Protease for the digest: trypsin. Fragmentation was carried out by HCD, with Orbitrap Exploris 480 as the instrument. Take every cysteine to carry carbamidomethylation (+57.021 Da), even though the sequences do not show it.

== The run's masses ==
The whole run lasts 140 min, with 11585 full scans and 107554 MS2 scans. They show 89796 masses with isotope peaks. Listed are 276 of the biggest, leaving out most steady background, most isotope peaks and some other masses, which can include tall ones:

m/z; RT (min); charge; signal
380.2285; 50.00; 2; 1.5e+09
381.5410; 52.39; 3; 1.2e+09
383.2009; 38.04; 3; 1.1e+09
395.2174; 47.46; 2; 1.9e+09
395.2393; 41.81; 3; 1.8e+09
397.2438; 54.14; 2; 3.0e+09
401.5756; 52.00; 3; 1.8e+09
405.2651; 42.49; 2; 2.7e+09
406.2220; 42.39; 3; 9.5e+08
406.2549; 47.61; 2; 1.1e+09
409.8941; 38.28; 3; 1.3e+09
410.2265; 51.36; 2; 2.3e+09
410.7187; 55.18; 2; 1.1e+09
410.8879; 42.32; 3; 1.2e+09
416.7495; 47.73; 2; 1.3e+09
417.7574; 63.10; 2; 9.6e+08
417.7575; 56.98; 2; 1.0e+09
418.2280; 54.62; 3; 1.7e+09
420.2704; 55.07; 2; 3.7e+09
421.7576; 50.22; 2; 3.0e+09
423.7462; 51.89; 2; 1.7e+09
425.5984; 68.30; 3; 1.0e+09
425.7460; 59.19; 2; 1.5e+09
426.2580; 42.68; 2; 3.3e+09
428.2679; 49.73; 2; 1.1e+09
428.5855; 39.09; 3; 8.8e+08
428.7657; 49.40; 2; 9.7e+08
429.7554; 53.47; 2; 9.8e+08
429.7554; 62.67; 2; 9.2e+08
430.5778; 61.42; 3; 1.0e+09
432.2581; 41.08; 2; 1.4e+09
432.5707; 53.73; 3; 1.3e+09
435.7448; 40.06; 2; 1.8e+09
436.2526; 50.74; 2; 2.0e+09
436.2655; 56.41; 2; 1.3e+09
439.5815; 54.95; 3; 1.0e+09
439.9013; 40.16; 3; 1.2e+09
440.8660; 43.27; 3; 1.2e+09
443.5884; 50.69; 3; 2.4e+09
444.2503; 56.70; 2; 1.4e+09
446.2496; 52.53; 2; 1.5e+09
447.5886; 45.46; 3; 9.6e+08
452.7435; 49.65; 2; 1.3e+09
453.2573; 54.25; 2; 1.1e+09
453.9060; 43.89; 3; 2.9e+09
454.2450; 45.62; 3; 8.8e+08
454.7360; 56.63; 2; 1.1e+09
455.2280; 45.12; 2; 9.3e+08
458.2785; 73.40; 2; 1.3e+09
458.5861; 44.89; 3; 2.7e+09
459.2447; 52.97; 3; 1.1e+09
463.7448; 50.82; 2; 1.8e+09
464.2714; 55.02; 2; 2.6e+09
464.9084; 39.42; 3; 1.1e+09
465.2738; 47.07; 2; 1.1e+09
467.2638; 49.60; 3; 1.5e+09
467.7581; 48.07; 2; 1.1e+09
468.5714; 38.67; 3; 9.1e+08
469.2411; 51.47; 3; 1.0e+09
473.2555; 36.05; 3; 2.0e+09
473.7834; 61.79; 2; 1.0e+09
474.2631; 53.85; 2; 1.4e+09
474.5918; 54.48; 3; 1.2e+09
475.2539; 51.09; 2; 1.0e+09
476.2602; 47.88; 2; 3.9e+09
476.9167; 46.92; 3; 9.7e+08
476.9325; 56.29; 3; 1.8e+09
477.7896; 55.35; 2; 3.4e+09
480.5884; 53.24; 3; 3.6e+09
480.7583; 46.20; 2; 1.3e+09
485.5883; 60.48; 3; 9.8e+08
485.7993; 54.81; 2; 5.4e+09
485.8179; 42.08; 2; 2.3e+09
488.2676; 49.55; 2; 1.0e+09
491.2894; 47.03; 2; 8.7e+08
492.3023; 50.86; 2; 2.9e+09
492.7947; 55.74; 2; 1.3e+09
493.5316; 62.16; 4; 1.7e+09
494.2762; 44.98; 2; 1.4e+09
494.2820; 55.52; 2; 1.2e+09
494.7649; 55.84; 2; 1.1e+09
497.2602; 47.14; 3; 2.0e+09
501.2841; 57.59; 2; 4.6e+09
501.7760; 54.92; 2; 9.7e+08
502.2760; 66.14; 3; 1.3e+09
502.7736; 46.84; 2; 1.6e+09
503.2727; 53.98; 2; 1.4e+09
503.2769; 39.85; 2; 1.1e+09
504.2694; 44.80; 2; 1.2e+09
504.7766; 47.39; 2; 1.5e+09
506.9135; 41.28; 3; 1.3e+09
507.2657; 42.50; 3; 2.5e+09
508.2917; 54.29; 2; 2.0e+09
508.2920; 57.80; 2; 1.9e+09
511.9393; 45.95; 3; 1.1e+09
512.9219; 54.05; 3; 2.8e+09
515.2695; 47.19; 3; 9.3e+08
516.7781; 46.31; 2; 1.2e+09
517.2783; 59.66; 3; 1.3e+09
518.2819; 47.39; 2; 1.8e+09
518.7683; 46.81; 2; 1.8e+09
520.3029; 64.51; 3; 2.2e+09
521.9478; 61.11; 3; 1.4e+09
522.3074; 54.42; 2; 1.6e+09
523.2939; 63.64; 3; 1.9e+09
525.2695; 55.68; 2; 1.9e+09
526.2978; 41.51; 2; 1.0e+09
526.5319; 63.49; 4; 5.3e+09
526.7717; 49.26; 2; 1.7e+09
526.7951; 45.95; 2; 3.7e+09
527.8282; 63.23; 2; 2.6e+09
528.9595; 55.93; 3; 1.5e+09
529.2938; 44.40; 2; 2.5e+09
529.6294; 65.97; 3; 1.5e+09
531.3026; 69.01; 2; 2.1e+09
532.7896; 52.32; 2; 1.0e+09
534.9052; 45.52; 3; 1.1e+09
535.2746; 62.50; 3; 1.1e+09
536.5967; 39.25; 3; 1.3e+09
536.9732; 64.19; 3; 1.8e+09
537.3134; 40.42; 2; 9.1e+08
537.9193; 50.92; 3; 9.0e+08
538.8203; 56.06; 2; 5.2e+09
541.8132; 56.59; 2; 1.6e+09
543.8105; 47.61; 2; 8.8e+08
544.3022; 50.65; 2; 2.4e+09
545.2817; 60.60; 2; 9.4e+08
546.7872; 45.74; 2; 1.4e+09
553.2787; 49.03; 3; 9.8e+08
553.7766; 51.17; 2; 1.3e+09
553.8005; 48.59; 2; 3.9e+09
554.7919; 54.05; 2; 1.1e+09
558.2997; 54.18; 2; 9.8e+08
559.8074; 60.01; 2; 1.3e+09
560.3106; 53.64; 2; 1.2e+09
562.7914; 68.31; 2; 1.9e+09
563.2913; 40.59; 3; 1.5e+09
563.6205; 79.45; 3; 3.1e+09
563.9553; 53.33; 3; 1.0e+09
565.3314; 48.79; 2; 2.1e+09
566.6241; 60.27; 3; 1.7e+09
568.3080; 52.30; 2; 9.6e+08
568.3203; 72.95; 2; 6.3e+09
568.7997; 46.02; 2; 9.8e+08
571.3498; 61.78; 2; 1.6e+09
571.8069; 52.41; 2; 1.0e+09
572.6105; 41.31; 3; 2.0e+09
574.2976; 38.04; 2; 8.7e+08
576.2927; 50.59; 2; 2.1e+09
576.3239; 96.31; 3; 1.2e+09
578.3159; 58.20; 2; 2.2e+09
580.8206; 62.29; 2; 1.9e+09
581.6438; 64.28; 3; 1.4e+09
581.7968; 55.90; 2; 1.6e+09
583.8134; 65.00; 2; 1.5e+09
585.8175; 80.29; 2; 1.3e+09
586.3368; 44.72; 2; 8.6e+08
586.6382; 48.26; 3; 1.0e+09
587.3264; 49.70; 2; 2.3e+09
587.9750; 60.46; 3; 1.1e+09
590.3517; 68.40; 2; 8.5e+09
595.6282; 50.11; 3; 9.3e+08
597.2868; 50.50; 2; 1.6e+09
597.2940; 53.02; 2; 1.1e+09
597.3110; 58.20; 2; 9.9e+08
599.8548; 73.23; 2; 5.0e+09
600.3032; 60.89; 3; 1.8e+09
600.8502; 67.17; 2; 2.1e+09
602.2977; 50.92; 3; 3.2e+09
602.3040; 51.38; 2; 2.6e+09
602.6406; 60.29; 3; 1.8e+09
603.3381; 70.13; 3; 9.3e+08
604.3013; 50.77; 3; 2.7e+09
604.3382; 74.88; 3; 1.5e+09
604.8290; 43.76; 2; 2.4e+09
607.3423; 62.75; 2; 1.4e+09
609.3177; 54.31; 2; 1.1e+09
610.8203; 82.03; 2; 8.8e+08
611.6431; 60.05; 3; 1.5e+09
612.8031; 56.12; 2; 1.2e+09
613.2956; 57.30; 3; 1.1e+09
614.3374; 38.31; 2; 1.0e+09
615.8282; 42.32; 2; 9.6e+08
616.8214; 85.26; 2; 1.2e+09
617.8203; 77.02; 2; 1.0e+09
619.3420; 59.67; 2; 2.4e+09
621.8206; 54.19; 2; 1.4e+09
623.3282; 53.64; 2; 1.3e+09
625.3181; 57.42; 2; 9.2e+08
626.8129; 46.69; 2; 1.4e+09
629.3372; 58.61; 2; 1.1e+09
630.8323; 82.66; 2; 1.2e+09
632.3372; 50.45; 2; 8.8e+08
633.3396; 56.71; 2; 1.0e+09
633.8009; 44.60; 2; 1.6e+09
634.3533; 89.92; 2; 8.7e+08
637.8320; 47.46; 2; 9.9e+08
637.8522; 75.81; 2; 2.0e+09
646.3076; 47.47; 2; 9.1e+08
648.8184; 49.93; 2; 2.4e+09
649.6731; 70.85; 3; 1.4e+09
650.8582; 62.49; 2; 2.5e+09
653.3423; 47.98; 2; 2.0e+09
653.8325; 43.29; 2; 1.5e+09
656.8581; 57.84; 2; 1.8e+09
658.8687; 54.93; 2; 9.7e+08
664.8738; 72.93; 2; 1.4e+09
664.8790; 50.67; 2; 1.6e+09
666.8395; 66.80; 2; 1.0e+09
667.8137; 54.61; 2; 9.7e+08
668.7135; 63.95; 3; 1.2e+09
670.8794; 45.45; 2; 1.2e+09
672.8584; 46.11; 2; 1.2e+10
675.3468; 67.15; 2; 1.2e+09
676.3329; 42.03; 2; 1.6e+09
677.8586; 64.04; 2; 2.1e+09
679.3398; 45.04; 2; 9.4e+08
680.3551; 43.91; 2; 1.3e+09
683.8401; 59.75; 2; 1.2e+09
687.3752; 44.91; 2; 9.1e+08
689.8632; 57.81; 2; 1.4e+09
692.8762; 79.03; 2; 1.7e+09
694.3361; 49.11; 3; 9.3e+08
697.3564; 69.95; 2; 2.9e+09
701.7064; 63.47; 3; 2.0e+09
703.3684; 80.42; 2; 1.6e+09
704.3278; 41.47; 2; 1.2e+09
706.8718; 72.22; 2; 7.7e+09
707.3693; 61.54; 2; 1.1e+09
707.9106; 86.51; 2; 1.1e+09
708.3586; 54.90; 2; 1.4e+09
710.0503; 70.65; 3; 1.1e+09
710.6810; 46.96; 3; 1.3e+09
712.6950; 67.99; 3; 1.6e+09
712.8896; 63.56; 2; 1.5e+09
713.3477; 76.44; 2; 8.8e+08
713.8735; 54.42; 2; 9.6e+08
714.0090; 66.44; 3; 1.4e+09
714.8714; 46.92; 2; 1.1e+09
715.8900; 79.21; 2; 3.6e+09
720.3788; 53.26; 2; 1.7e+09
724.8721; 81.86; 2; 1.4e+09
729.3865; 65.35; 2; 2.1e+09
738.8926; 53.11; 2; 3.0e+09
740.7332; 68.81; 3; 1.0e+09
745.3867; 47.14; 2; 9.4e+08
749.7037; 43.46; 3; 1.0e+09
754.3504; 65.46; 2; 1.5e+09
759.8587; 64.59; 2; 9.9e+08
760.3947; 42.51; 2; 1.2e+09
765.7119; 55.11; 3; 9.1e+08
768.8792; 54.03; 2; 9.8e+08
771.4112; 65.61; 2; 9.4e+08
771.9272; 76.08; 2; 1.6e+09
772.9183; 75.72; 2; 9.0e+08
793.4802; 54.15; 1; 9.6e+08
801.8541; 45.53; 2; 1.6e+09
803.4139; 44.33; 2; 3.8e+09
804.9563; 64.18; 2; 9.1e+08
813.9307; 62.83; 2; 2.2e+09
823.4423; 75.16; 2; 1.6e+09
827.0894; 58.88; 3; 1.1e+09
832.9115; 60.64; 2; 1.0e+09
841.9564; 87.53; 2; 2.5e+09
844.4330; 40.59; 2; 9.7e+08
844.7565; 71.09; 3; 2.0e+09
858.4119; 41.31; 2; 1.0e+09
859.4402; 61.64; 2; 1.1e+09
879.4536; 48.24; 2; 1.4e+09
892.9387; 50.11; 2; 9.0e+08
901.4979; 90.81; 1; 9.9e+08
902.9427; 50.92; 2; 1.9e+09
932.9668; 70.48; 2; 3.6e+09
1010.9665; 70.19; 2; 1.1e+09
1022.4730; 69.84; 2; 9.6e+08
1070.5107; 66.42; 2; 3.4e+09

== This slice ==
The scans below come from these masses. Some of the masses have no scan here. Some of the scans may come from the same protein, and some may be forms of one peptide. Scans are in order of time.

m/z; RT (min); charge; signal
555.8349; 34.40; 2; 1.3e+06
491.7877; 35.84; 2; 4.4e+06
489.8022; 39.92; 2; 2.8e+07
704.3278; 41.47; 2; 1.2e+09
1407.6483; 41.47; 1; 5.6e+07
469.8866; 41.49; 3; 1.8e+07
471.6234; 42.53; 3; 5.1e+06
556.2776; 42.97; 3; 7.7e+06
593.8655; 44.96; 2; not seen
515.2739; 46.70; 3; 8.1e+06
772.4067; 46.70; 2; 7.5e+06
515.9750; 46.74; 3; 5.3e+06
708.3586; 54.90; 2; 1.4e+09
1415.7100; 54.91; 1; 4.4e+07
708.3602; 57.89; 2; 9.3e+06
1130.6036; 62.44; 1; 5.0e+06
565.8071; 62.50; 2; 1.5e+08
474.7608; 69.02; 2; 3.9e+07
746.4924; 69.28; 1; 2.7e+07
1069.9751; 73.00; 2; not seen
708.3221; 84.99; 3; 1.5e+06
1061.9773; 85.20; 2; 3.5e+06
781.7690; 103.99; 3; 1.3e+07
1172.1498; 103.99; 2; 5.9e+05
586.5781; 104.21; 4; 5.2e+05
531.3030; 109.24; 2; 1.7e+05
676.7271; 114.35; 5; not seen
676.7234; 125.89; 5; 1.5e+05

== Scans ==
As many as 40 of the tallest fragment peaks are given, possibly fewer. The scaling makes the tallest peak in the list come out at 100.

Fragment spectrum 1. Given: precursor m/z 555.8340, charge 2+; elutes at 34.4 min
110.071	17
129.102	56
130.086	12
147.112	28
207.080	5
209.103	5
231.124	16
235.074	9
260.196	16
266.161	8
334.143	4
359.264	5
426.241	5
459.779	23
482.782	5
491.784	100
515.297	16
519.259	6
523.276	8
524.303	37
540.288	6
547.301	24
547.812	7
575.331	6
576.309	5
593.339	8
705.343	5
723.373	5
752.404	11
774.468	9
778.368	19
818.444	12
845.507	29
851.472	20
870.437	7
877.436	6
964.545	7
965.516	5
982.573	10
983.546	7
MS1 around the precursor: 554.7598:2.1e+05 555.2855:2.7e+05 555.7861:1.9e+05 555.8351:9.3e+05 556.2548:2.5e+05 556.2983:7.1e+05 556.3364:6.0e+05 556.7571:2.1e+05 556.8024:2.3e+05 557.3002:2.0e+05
Peak assignments: 110.071 (H immonium); 129.102 (y1-H2O); 130.086 (y1-NH3); 147.112 (y1); 209.103 (internal HA); 260.196 (y2); 266.161 (b2); 359.264 (y3); 426.241 (b8^2); 482.782 (b9^2); 491.784 (y9^2); 752.404 (b7); 774.468 (y7); 845.507 (y8); 851.472 (b8); 982.573 (y9)
Peptide call: KHANTTVVIK 99%

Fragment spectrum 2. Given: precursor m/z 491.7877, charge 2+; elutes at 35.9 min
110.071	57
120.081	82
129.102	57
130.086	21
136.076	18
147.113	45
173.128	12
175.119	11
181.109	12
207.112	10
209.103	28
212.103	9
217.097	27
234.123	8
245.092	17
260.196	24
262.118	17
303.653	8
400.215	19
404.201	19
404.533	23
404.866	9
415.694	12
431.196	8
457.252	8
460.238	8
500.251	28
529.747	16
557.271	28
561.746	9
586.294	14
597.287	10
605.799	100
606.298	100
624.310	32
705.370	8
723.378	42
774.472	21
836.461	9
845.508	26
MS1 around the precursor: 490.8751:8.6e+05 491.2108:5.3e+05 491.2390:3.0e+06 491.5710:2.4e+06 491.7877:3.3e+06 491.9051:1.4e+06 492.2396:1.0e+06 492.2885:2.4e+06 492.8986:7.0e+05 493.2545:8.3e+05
Against scan 1, the neutral mass is about 128.09 Da lighter. The peaks in common include scan 1's y1, y2, y7 and y8. Shifted by that mass: that scan's b7 to 624.310 (b6 here), b8 to 723.378 (b7 here).
Peak assignments: 110.071 (H immonium); 129.102 (y1-H2O); 130.086 (y1-NH3); 147.113 (y1); 181.109 (a2); 209.103 (b2); 260.196 (y2); 303.653 (b6-H2O^2); 606.298 (b6-H2O); 624.310 (b6); 705.370 (b7-H2O); 723.378 (b7); 774.472 (y7); 836.461 (b8); 845.508 (y8)
Peptide call: HANTTVVIK 99%

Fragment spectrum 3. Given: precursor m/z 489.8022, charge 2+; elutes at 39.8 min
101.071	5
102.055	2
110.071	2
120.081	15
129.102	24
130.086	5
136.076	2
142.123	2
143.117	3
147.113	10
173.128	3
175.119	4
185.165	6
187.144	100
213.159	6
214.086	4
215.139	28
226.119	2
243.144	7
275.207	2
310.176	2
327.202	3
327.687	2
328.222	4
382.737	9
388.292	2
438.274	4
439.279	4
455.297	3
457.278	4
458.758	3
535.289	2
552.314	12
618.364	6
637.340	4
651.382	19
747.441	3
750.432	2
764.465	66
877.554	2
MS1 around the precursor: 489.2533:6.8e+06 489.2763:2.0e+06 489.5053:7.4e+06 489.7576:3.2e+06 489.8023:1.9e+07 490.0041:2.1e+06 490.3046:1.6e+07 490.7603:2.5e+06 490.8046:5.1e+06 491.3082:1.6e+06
Peak assignments: 129.102 (y1-H2O); 130.086 (y1-NH3); 136.076 (Y immonium); 147.113 (y1); 185.165 (internal LV-CO); 187.144 (a2); 213.159 (internal LV); 215.139 (b2); 243.144 (internal NK); 310.176 (y2); 327.202 (internal LVN); 328.222 (b3); 382.737 (y6^2); 438.274 (y3); 439.279 (y7^2); 455.297 (internal LVNK); 535.289 (y4-NH3); 552.314 (y4); 651.382 (y5); 747.441 (y6-NH3); 764.465 (y6); 877.554 (y7)
Peptide call: TILVNKYK 99%

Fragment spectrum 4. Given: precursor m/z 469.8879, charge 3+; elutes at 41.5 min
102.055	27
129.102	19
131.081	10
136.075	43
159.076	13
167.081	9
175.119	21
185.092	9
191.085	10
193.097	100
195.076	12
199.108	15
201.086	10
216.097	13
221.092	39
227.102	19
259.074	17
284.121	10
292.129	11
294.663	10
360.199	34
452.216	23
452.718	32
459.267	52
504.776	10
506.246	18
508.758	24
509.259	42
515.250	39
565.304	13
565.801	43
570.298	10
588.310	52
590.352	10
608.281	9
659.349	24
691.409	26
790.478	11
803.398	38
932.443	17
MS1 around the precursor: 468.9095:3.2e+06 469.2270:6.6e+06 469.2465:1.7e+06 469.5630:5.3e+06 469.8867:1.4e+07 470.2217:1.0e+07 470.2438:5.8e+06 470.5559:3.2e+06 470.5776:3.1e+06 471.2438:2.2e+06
Peak assignments: 102.055 (E immonium); 131.081 (internal AS-CO); 136.075 (Y immonium); 159.076 (internal AS); 167.081 (internal SP-H2O); 175.119 (y1); 185.092 (internal SP); 193.097 (a2); 199.108 (internal PE-CO); 201.086 (internal AE); 216.097 (internal GSA); 221.092 (b2); 227.102 (internal PE); 292.129 (b3); 360.199 (y3); 459.267 (y4); 506.246 (y10-H2O^2); 515.250 (y10^2); 570.298 (y5-H2O); 588.310 (y5); 659.349 (y6); 803.398 (y8); 932.443 (y9)
Peptide call: GYASPEGSAEVNAR 99%

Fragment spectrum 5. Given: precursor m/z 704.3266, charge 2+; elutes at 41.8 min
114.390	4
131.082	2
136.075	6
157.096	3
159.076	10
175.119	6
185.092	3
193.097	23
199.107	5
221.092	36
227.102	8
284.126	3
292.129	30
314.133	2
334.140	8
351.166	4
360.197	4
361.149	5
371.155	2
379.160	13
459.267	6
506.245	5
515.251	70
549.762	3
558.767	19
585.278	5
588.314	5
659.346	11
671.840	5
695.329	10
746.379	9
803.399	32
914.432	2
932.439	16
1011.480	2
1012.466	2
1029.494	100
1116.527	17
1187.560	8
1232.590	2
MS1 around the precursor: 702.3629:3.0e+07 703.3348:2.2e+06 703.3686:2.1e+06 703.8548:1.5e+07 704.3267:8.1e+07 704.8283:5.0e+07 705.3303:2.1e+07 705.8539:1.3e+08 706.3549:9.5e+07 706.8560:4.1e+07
The same neutral mass as scan 4, in a different charge state and at about the same time. Shared peaks include scan 4's y1, y3, y4, y5, y6, y8, y9 and y10^2.
Peak assignments: 131.082 (internal AS-CO); 136.075 (Y immonium); 157.096 (internal SP-CO); 159.076 (internal AS); 175.119 (y1); 185.092 (internal SP); 193.097 (a2); 199.107 (internal PE-CO); 221.092 (b2); 227.102 (internal PE); 284.126 (internal PEG); 292.129 (b3); 314.133 (internal SPE); 351.166 (a4); 360.197 (y3); 361.149 (b4-H2O); 371.155 (internal SPEG); 379.160 (b4); 459.267 (y4); 506.245 (y10-H2O^2); 515.251 (y10^2); 549.762 (y11-H2O^2); 558.767 (y11^2); 585.278 (y12-H2O^2); 588.314 (y5); 659.346 (y6); 695.329 (precursor-H2O^2); 746.379 (y7); 803.399 (y8); 914.432 (y9-H2O); 932.439 (y9); 1011.480 (y10-H2O); 1012.466 (y10-NH3); 1029.494 (y10); 1116.527 (y11); 1187.560 (y12)
Peptide call: GYASPEGSAEVNAR 99%

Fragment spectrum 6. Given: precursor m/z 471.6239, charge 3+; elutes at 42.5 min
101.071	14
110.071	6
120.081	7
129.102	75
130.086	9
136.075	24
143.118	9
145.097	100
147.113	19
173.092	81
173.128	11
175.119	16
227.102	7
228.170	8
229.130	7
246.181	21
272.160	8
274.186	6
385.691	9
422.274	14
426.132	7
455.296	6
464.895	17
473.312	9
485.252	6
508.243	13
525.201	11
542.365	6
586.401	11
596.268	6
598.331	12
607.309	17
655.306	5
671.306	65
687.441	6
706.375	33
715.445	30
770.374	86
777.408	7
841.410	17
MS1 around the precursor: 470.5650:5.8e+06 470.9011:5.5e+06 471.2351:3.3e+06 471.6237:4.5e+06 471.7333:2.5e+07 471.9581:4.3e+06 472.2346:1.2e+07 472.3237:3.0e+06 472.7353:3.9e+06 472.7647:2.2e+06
Peak assignments: 129.102 (y1-H2O); 130.086 (y1-NH3); 147.113 (y1); 455.296 (y4-H2O); 473.312 (y4); 586.401 (y5); 598.331 (b6); 687.441 (y6)
Peptide call: ARAEAVKTILVNK 90%
Probable second peptide in the scan: TAVYM[Oxidation]DVK/2 at m/z 471.73, with 173.092 (b2); 246.181 (y2); 272.160 (b3); 508.243 (y4); 671.306 (y5); 770.374 (y6); 841.410 (y7)

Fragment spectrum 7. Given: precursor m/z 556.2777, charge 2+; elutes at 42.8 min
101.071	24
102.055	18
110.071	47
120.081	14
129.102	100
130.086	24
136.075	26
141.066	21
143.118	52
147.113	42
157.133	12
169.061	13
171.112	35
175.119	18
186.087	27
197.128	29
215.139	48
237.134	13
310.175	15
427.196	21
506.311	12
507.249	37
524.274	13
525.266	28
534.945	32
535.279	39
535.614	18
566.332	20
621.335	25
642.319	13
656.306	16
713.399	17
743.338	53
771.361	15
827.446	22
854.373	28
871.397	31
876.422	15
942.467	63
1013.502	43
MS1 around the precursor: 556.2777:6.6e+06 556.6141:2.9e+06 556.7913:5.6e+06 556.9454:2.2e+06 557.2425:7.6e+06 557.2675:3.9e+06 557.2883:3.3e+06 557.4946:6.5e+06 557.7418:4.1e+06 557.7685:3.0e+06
Peak assignments: nothing assigned
Peptide call: unknown

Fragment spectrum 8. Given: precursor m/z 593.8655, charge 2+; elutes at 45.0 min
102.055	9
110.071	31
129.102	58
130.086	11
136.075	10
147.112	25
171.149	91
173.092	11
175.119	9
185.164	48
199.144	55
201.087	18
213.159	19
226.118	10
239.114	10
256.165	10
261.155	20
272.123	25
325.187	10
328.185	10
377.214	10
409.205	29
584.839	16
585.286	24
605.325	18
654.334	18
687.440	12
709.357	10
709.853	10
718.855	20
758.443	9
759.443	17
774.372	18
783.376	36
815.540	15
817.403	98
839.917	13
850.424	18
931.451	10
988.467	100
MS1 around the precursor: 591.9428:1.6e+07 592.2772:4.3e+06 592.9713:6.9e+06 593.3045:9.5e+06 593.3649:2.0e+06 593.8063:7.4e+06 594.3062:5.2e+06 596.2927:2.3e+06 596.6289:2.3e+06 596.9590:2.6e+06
Peak assignments: 102.055 (E immonium); 129.102 (y1-H2O); 130.086 (y1-NH3); 147.112 (y1); 173.092 (a2); 201.087 (b2); 261.155 (y2); 272.123 (b3); 687.440 (y6); 815.540 (y7)
Peptide call: AEAVKTILVNK via the M+1 peak 90%

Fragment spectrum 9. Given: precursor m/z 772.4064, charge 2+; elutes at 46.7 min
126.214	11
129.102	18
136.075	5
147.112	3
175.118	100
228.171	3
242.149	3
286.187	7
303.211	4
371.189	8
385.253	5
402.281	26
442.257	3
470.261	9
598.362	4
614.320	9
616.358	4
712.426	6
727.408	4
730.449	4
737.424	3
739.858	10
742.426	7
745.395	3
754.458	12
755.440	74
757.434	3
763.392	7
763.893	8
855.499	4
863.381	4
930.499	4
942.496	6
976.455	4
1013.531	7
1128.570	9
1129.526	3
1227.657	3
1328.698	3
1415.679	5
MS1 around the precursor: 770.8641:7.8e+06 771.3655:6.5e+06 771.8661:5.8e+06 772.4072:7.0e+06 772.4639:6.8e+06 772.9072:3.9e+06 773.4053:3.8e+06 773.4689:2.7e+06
Peak assignments: 175.118 (y1); 614.320 (y5); 727.408 (y6); 763.392 (precursor-H2O^2); 763.893 (precursor-NH3^2); 930.499 (b9); 942.496 (y8); 1013.531 (y9); 1128.570 (y10); 1328.698 (y12)
Peptide call: KSTVDASQLPNVER 99%

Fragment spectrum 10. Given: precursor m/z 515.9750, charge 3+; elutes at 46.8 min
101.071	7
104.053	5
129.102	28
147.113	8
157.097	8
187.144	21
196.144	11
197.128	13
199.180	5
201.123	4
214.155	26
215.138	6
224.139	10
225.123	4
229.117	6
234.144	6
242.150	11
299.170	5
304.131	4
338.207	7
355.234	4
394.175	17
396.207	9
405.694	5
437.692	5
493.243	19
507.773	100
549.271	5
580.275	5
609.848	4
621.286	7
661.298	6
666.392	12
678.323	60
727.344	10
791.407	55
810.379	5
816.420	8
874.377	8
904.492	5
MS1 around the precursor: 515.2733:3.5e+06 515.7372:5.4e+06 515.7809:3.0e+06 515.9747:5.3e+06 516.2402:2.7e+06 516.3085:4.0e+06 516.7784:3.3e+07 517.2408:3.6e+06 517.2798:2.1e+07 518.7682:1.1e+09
Peak assignments: 187.144 (a2); 197.128 (b2-H2O); 215.138 (b2); 609.848 (y10^2); 666.392 (y11^2)
Peptide call: TILVNKYKINPSR 60%
Probable second peptide in the scan: QLLGQVCSK/2 at m/z 516.78, with 147.113 (y1); 234.144 (y2); 242.150 (b2); 355.234 (b3); 394.175 (y3); 493.243 (y4); 678.323 (y6); 791.407 (y7); 904.492 (y8)

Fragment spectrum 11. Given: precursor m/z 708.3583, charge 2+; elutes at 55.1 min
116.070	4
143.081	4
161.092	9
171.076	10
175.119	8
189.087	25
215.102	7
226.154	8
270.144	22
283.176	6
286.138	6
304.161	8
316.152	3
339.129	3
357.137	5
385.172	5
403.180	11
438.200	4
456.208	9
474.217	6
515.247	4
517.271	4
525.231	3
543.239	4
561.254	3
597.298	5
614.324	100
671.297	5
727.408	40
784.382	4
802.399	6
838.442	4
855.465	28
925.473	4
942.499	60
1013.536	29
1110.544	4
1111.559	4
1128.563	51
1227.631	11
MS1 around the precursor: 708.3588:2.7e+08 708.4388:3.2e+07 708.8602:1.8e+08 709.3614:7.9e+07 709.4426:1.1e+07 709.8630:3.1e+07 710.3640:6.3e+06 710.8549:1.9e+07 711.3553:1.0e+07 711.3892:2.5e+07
Compared with scan 9, this peptide measures about 128.10 Da lighter. Recurring here: scan 9's y1, y5, y6, y8, y9 and y10. Shifted by that mass: that scan's b9 to 802.399 (b8 here).
Peak assignments: 161.092 (a2); 171.076 (b2-H2O); 175.119 (y1); 189.087 (b2); 215.102 (internal VD); 270.144 (b3-H2O); 286.138 (internal VDA); 304.161 (y2); 316.152 (internal TVD); 385.172 (b4-H2O); 403.180 (b4); 456.208 (b5-H2O); 474.217 (b5); 517.271 (y4); 543.239 (b6-H2O); 561.254 (b6); 597.298 (y5-NH3); 614.324 (y5); 671.297 (b7-H2O); 727.408 (y6); 784.382 (b8-H2O); 802.399 (b8); 838.442 (y7-NH3); 855.465 (y7); 925.473 (y8-NH3); 942.499 (y8); 1013.536 (y9); 1110.544 (y10-H2O); 1128.563 (y10); 1227.631 (y11)
Peptide call: STVDASQLPNVER 99%

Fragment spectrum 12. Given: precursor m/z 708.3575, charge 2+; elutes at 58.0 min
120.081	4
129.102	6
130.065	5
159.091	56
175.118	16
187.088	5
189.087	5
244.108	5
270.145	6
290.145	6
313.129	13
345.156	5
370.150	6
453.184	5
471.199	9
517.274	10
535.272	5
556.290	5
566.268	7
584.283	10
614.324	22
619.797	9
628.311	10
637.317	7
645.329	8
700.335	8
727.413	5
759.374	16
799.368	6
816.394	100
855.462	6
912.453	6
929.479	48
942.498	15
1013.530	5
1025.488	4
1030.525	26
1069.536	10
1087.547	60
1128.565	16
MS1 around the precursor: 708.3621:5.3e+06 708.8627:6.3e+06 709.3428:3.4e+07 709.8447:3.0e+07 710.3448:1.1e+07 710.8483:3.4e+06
The same precursor as scan 11, but 3 min later. The peaks in common include scan 11's y1, y4, y5, y6, y7, y8, y9 and y10.
Peak assignments: 175.118 (y1); 189.087 (b2); 270.145 (b3-H2O); 517.274 (y4); 614.324 (y5); 727.413 (y6); 855.462 (y7); 942.498 (y8); 1013.530 (y9); 1128.565 (y10)
Peptide call: STVDASQLPNVER 99%
Probable second peptide in the scan: GSWGTLGNQNLDR/2 at m/z 709.34, with 290.145 (y2); 645.329 (y5); 759.374 (y6); 816.394 (y7); 929.479 (y8); 1030.525 (y9); 1087.547 (y10)

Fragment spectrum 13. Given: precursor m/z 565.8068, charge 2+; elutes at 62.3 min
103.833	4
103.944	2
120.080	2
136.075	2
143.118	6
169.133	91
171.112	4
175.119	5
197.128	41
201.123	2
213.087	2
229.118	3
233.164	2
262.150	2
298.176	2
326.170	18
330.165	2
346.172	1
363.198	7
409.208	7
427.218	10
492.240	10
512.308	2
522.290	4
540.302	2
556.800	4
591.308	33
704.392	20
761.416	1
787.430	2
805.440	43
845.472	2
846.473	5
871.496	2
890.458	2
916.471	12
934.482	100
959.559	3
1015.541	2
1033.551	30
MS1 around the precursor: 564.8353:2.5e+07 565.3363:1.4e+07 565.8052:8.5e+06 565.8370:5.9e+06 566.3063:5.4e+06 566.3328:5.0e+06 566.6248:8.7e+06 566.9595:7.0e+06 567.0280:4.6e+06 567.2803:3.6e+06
Peak assignments: 169.133 (a2); 175.119 (y1); 197.128 (b2); 201.123 (internal VE-CO); 229.118 (internal VE); 262.150 (y2); 298.176 (a3); 326.170 (b3); 330.165 (internal VET); 346.172 (y3-NH3); 363.198 (y3); 409.208 (b4-H2O); 427.218 (b4); 492.240 (y4); 512.308 (a5); 522.290 (b5-H2O); 540.302 (b5); 556.800 (precursor-H2O^2); 591.308 (y5); 704.392 (y6); 787.430 (y7-H2O); 805.440 (y7); 916.471 (y8-H2O); 934.482 (y8); 1015.541 (y9-H2O); 1033.551 (y9)
Peptide call: PVETIVETSR 99%

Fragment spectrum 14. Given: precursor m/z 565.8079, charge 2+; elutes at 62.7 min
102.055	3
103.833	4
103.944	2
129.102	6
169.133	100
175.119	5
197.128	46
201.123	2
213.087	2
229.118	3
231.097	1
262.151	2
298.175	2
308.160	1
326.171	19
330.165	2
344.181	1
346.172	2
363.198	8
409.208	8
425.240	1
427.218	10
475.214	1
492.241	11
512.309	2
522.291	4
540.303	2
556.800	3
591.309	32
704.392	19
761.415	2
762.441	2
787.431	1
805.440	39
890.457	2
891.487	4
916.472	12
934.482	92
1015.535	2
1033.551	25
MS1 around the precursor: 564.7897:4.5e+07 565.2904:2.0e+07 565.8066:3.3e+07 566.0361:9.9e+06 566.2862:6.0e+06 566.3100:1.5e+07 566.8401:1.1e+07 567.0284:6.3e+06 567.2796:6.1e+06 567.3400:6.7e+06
The same precursor as scan 13 and at about the same time. Recurring here: scan 13's y2, y3, y4, y5, y6, y7, y8 and y9.
Peak assignments: 102.055 (E immonium); 169.133 (a2); 175.119 (y1); 197.128 (b2); 201.123 (internal VE-CO); 213.087 (internal ET-H2O); 229.118 (internal VE); 231.097 (internal ET); 262.151 (y2); 298.175 (a3); 308.160 (b3-H2O); 326.171 (b3); 330.165 (internal VET); 344.181 (internal ETI); 346.172 (y3-NH3); 363.198 (y3); 409.208 (b4-H2O); 427.218 (b4); 475.214 (y4-NH3); 492.241 (y4); 512.309 (a5); 522.291 (b5-H2O); 540.303 (b5); 556.800 (precursor-H2O^2); 591.309 (y5); 704.392 (y6); 787.431 (y7-H2O); 805.440 (y7); 916.472 (y8-H2O); 934.482 (y8); 1015.535 (y9-H2O); 1033.551 (y9)
Peptide call: PVETIVETSR 99%

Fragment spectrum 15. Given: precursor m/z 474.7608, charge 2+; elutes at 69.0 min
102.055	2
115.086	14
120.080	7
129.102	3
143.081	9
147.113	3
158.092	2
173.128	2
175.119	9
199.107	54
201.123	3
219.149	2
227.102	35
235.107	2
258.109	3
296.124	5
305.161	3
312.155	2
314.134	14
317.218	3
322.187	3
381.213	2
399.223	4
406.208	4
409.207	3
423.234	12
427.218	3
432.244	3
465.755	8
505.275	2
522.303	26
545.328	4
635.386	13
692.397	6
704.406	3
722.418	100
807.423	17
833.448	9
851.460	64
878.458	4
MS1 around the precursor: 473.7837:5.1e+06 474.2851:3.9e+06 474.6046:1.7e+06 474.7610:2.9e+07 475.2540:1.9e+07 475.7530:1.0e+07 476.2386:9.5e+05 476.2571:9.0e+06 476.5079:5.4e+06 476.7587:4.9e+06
Peak assignments: 102.055 (E immonium); 120.080 (F immonium); 158.092 (y1-NH3); 173.128 (internal SI-CO); 175.119 (y1); 199.107 (a2); 201.123 (internal SI); 227.102 (b2); 296.124 (b3-H2O); 305.161 (y2-NH3); 314.134 (b3); 322.187 (y2); 399.223 (a4); 406.208 (y3-NH3); 409.207 (b4-H2O); 423.234 (y3); 427.218 (b4); 465.755 (precursor-H2O^2); 505.275 (y4-NH3); 522.303 (y4); 635.386 (y5); 704.406 (y6-H2O); 722.418 (y6); 833.448 (y7-H2O); 851.460 (y7)
Peptide call: PESIVTFR 99%

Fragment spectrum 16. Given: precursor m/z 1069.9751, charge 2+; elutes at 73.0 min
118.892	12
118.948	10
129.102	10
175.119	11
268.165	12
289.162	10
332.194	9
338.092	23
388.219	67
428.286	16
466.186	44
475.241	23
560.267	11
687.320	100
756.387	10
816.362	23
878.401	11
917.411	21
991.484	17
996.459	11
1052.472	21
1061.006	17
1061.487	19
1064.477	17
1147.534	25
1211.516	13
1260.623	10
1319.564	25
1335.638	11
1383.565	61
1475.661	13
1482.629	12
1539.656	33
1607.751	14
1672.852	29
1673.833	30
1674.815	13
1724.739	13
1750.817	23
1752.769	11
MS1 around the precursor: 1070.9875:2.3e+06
Peak assignments: 175.119 (y1); 268.165 (b3-H2O); 289.162 (y2); 475.241 (y3); 687.320 (y5); 756.387 (b8); 816.362 (y6); 917.411 (y7); 1064.477 (y8); 1211.516 (y9); 1319.564 (y11-CH4SO); 1383.565 (y11); 1475.661 (y13-CH4SO); 1482.629 (y12); 1539.656 (y13); 1724.739 (y15)
Peptide call: ITAEGQGVGDM[Oxidation]FTEPDWNR 99%

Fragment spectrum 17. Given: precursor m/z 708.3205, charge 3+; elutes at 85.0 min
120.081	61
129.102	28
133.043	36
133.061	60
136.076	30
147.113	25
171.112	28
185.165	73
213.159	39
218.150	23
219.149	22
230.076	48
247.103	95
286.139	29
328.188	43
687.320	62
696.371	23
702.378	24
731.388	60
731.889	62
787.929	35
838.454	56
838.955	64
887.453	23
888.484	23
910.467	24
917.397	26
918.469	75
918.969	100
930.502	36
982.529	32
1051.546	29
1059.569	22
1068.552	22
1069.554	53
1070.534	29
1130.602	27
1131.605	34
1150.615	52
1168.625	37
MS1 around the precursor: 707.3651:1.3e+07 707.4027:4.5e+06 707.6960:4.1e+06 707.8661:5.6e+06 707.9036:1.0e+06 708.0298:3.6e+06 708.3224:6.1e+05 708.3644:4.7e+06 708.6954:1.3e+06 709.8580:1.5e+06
Peak assignments: 120.081 (F immonium); 687.320 (y5); 917.397 (y7)
Peptide call: ITAEGQGVGDMFTEPDWNR 60%

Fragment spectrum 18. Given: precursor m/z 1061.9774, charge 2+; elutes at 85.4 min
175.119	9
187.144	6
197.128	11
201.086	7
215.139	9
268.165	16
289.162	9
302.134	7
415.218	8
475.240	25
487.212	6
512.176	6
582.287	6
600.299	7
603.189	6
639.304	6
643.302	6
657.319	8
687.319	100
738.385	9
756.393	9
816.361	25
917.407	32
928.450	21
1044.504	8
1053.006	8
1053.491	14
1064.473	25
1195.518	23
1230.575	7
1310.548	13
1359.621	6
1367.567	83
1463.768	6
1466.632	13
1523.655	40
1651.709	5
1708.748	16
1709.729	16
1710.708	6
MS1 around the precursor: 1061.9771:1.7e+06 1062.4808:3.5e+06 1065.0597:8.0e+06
Against scan 16, the neutral mass is about 16.00 Da lighter. Shared peaks include that scan's b8, y1, y2, y3, y5, y6, y7 and y8. Shifted by that mass: that scan's y9 to 1195.518, y11 to 1367.567, y12 to 1466.632, y13 to 1523.655, y15 to 1708.748.
Peak assignments: 175.119 (y1); 187.144 (a2); 197.128 (b2-H2O); 201.086 (internal AE); 215.139 (b2); 268.165 (b3-H2O); 289.162 (y2); 302.134 (internal TAE); 415.218 (b4); 475.240 (y3); 582.287 (b6-H2O); 600.299 (b6); 639.304 (b7-H2O); 657.319 (b7); 687.319 (y5); 756.393 (b8); 816.361 (y6); 917.407 (y7); 1064.473 (y8); 1195.518 (y9); 1310.548 (y10); 1367.567 (y11); 1466.632 (y12); 1523.655 (y13); 1651.709 (y14); 1708.748 (y15)
Peptide call: ITAEGQGVGDMFTEPDWNR 99%

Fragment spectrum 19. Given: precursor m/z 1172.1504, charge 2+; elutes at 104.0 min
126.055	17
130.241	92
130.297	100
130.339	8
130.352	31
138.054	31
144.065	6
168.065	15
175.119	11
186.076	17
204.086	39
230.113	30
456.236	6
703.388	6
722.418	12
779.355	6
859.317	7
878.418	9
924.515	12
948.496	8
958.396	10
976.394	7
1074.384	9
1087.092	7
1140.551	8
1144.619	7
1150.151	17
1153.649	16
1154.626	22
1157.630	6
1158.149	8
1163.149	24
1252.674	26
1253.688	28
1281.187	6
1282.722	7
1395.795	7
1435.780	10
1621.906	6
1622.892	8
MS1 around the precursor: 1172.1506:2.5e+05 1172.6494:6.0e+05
Against scan 15, this peptide measures about 1394.78 Da heavier. The peaks in common include scan 15's y1 and y6. Moved by the same mass: that scan's b2 to 1621.906 (b15 here).
Peak assignments: 175.119 (y1); 703.388 (y12^2); 722.418 (y6); 924.515 (y16^2); 948.496 (y8); 1087.092 (y19^2); 1163.149 (precursor-H2O^2); 1282.722 (b12); 1395.795 (b13); 1621.906 (b15)
Peptide call: AVPVETIVETSRIPESIVTFR 90%

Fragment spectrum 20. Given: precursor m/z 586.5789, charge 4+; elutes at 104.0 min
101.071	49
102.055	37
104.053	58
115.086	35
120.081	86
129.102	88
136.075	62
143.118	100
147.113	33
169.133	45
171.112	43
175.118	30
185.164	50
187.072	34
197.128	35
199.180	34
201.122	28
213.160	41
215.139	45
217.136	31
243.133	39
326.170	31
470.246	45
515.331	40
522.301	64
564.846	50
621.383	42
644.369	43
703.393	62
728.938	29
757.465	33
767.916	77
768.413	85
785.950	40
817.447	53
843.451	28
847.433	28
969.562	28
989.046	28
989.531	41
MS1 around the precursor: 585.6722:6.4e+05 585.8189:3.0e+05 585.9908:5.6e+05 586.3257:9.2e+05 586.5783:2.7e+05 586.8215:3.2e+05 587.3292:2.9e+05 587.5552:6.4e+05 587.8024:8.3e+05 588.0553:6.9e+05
Peak assignments: 102.055 (E immonium); 120.081 (F immonium); 143.118 (a2); 171.112 (b2); 175.118 (y1); 326.170 (internal PVE); 522.301 (y4); 703.393 (y12^2); 767.916 (y13^2); 768.413 (y13^2 isotope); 817.447 (y14^2); 989.046 (y17^2)
Peptide call: AVPVETIVETSRIPESIVTFR 90%

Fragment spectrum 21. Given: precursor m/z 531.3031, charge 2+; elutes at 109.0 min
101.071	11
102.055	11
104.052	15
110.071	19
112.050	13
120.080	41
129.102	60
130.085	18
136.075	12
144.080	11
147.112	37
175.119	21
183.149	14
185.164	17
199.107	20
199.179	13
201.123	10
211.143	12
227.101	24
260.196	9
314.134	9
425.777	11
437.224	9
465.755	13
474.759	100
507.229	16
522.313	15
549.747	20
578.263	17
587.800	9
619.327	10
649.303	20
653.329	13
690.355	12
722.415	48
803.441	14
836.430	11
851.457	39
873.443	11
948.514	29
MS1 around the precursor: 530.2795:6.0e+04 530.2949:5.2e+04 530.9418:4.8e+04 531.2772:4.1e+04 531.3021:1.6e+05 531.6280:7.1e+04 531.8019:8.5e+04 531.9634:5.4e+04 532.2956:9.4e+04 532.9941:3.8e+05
Against scan 15, the neutral mass is about 113.08 Da heavier. Shared peaks include scan 15's y1, y6 and y7.
Peak assignments: 102.055 (E immonium); 120.080 (F immonium); 175.119 (y1); 183.149 (a2); 199.107 (internal PE-CO); 201.123 (internal SI); 211.143 (b2); 227.101 (internal PE); 314.134 (internal PES); 465.755 (y8-H2O^2); 474.759 (y8^2); 722.415 (y6); 851.457 (y7); 948.514 (y8)
Peptide call: IPESIVTFR 99%

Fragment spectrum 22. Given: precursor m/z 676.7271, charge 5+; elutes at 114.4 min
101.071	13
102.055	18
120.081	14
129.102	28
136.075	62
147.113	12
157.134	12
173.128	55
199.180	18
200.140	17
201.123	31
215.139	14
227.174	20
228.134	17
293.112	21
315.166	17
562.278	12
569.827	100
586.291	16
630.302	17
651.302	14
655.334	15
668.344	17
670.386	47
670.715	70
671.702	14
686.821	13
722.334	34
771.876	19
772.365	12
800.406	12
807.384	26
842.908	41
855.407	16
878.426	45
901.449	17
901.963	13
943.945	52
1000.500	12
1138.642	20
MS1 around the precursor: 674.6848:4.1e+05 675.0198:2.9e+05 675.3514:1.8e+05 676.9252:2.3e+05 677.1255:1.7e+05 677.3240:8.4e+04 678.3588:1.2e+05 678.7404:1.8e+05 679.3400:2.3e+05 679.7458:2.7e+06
Peak assignments: 101.071 (Q immonium); 102.055 (E immonium); 136.075 (Y immonium); 173.128 (a2); 200.140 (internal NL-CO); 201.123 (b2); 228.134 (internal NL); 293.112 (internal YE); 315.166 (b3); 562.278 (y16^3); 651.302 (y11^2); 686.821 (y12^2); 722.334 (y13^2); 771.876 (y14^2); 800.406 (b8); 807.384 (y15^2); 842.908 (y16^2); 878.426 (y17^2); 943.945 (y18^2); 1000.500 (y19^2)
Peptide call: TVNLSEGVYESNSIMAAAVAAHECGHAVQHAR 90%

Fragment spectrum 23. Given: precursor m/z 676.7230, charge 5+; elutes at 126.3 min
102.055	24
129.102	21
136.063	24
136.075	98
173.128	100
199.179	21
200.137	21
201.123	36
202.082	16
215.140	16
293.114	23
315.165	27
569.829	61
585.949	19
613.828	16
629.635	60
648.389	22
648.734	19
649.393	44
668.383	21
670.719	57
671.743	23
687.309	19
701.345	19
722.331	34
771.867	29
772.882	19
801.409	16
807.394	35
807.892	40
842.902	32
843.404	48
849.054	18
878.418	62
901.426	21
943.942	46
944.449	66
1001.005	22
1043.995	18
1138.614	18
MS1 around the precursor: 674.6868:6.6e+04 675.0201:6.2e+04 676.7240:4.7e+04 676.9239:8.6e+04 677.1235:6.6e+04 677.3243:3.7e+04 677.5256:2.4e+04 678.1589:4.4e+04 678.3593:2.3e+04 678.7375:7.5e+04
The same precursor as scan 22, but 12 min later. Recurring here: that scan's b2, b3, y13^2, y14^2, y15^2, y16^2, y17^2 and y18^2.
Peak assignments: 102.055 (E immonium); 136.075 (Y immonium); 173.128 (a2); 201.123 (b2); 202.082 (internal SN); 293.114 (internal YE); 315.165 (b3); 585.949 (y17^3); 629.635 (y18^3); 701.345 (b7); 722.331 (y13^2); 771.867 (y14^2); 801.409 (y7-NH3); 807.394 (y15^2); 807.892 (y15^2 isotope); 842.902 (y16^2); 843.404 (y16^2 isotope); 878.418 (y17^2); 943.942 (y18^2); 944.449 (y18^2 isotope); 1043.995 (y20^2)
Peptide call: TVNLSEGVYESNSIMAAAVAAHECGHAVQHAR 90%

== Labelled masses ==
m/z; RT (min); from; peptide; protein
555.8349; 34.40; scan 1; KHANTTVVIK; OmpA family protein (A0A3E4KW00)
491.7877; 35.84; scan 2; HANTTVVIK; OmpA family protein (A0A3E4KW00)
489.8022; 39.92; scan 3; TILVNKYK; OmpA family protein (A0A3E4KW00)
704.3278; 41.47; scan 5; GYASPEGSAEVNAR; OmpA family protein (A0A3E4KW00)
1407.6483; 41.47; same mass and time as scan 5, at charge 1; GYASPEGSAEVNAR; OmpA family protein (A0A3E4KW00)
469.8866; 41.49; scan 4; GYASPEGSAEVNAR; OmpA family protein (A0A3E4KW00)
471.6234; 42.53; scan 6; ARAEAVKTILVNK; OmpA family protein (A0A3E4KW00)
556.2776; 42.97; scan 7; unassigned; -
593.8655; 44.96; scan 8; AEAVKTILVNK via the M+1 peak; OmpA family protein (A0A3E4KW00)
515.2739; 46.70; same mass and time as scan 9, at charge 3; KSTVDASQLPNVER; OmpA family protein (A0A3E4KW00)
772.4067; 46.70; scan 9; KSTVDASQLPNVER; OmpA family protein (A0A3E4KW00)
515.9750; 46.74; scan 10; TILVNKYKINPSR (uncertain); OmpA family protein (A0A3E4KW00), if the peptide is right
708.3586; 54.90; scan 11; STVDASQLPNVER; OmpA family protein (A0A3E4KW00)
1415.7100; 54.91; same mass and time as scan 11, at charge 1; STVDASQLPNVER; OmpA family protein (A0A3E4KW00)
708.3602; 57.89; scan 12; STVDASQLPNVER; OmpA family protein (A0A3E4KW00)
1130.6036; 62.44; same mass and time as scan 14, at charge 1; PVETIVETSR; OmpA family protein (A0A3E4KW00)
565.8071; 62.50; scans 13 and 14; PVETIVETSR; OmpA family protein (A0A3E4KW00)
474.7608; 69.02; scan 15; PESIVTFR; OmpA family protein (A0A3E4KW00)
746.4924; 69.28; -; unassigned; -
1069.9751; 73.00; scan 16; ITAEGQGVGDM[Oxidation]FTEPDWNR; OmpA family protein (A0A3E4KW00)
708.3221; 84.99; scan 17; ITAEGQGVGDMFTEPDWNR (uncertain); OmpA family protein (A0A3E4KW00), if the peptide is right
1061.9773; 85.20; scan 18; ITAEGQGVGDMFTEPDWNR; OmpA family protein (A0A3E4KW00)
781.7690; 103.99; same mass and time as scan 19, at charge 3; AVPVETIVETSRIPESIVTFR; OmpA family protein (A0A3E4KW00)
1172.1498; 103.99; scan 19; AVPVETIVETSRIPESIVTFR; OmpA family protein (A0A3E4KW00)
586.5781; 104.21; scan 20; AVPVETIVETSRIPESIVTFR; OmpA family protein (A0A3E4KW00)
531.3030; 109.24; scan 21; IPESIVTFR; OmpA family protein (A0A3E4KW00)
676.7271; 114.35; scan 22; TVNLSEGVYESNSIMAAAVAAHECGHAVQHAR; Putative neutral zinc metallopeptidase (A0A139LUG0)
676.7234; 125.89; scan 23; TVNLSEGVYESNSIMAAAVAAHECGHAVQHAR; Putative neutral zinc metallopeptidase (A0A139LUG0)

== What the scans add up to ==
- Scans 1, 2, 3, 4, 5, 6, 8, 9, 11, 12, 13, 14, 15, 16, 18, 19, 20 and 21: 13 peptides of OmpA family protein (DWX27_07550, A0A3E4KW00, Bacteroides intestinalis). These scans cover residues 257-277, 280-293, 300-323, 327-341 and 347-365 of its 376 residues. Scans 10 and 17 may belong here too.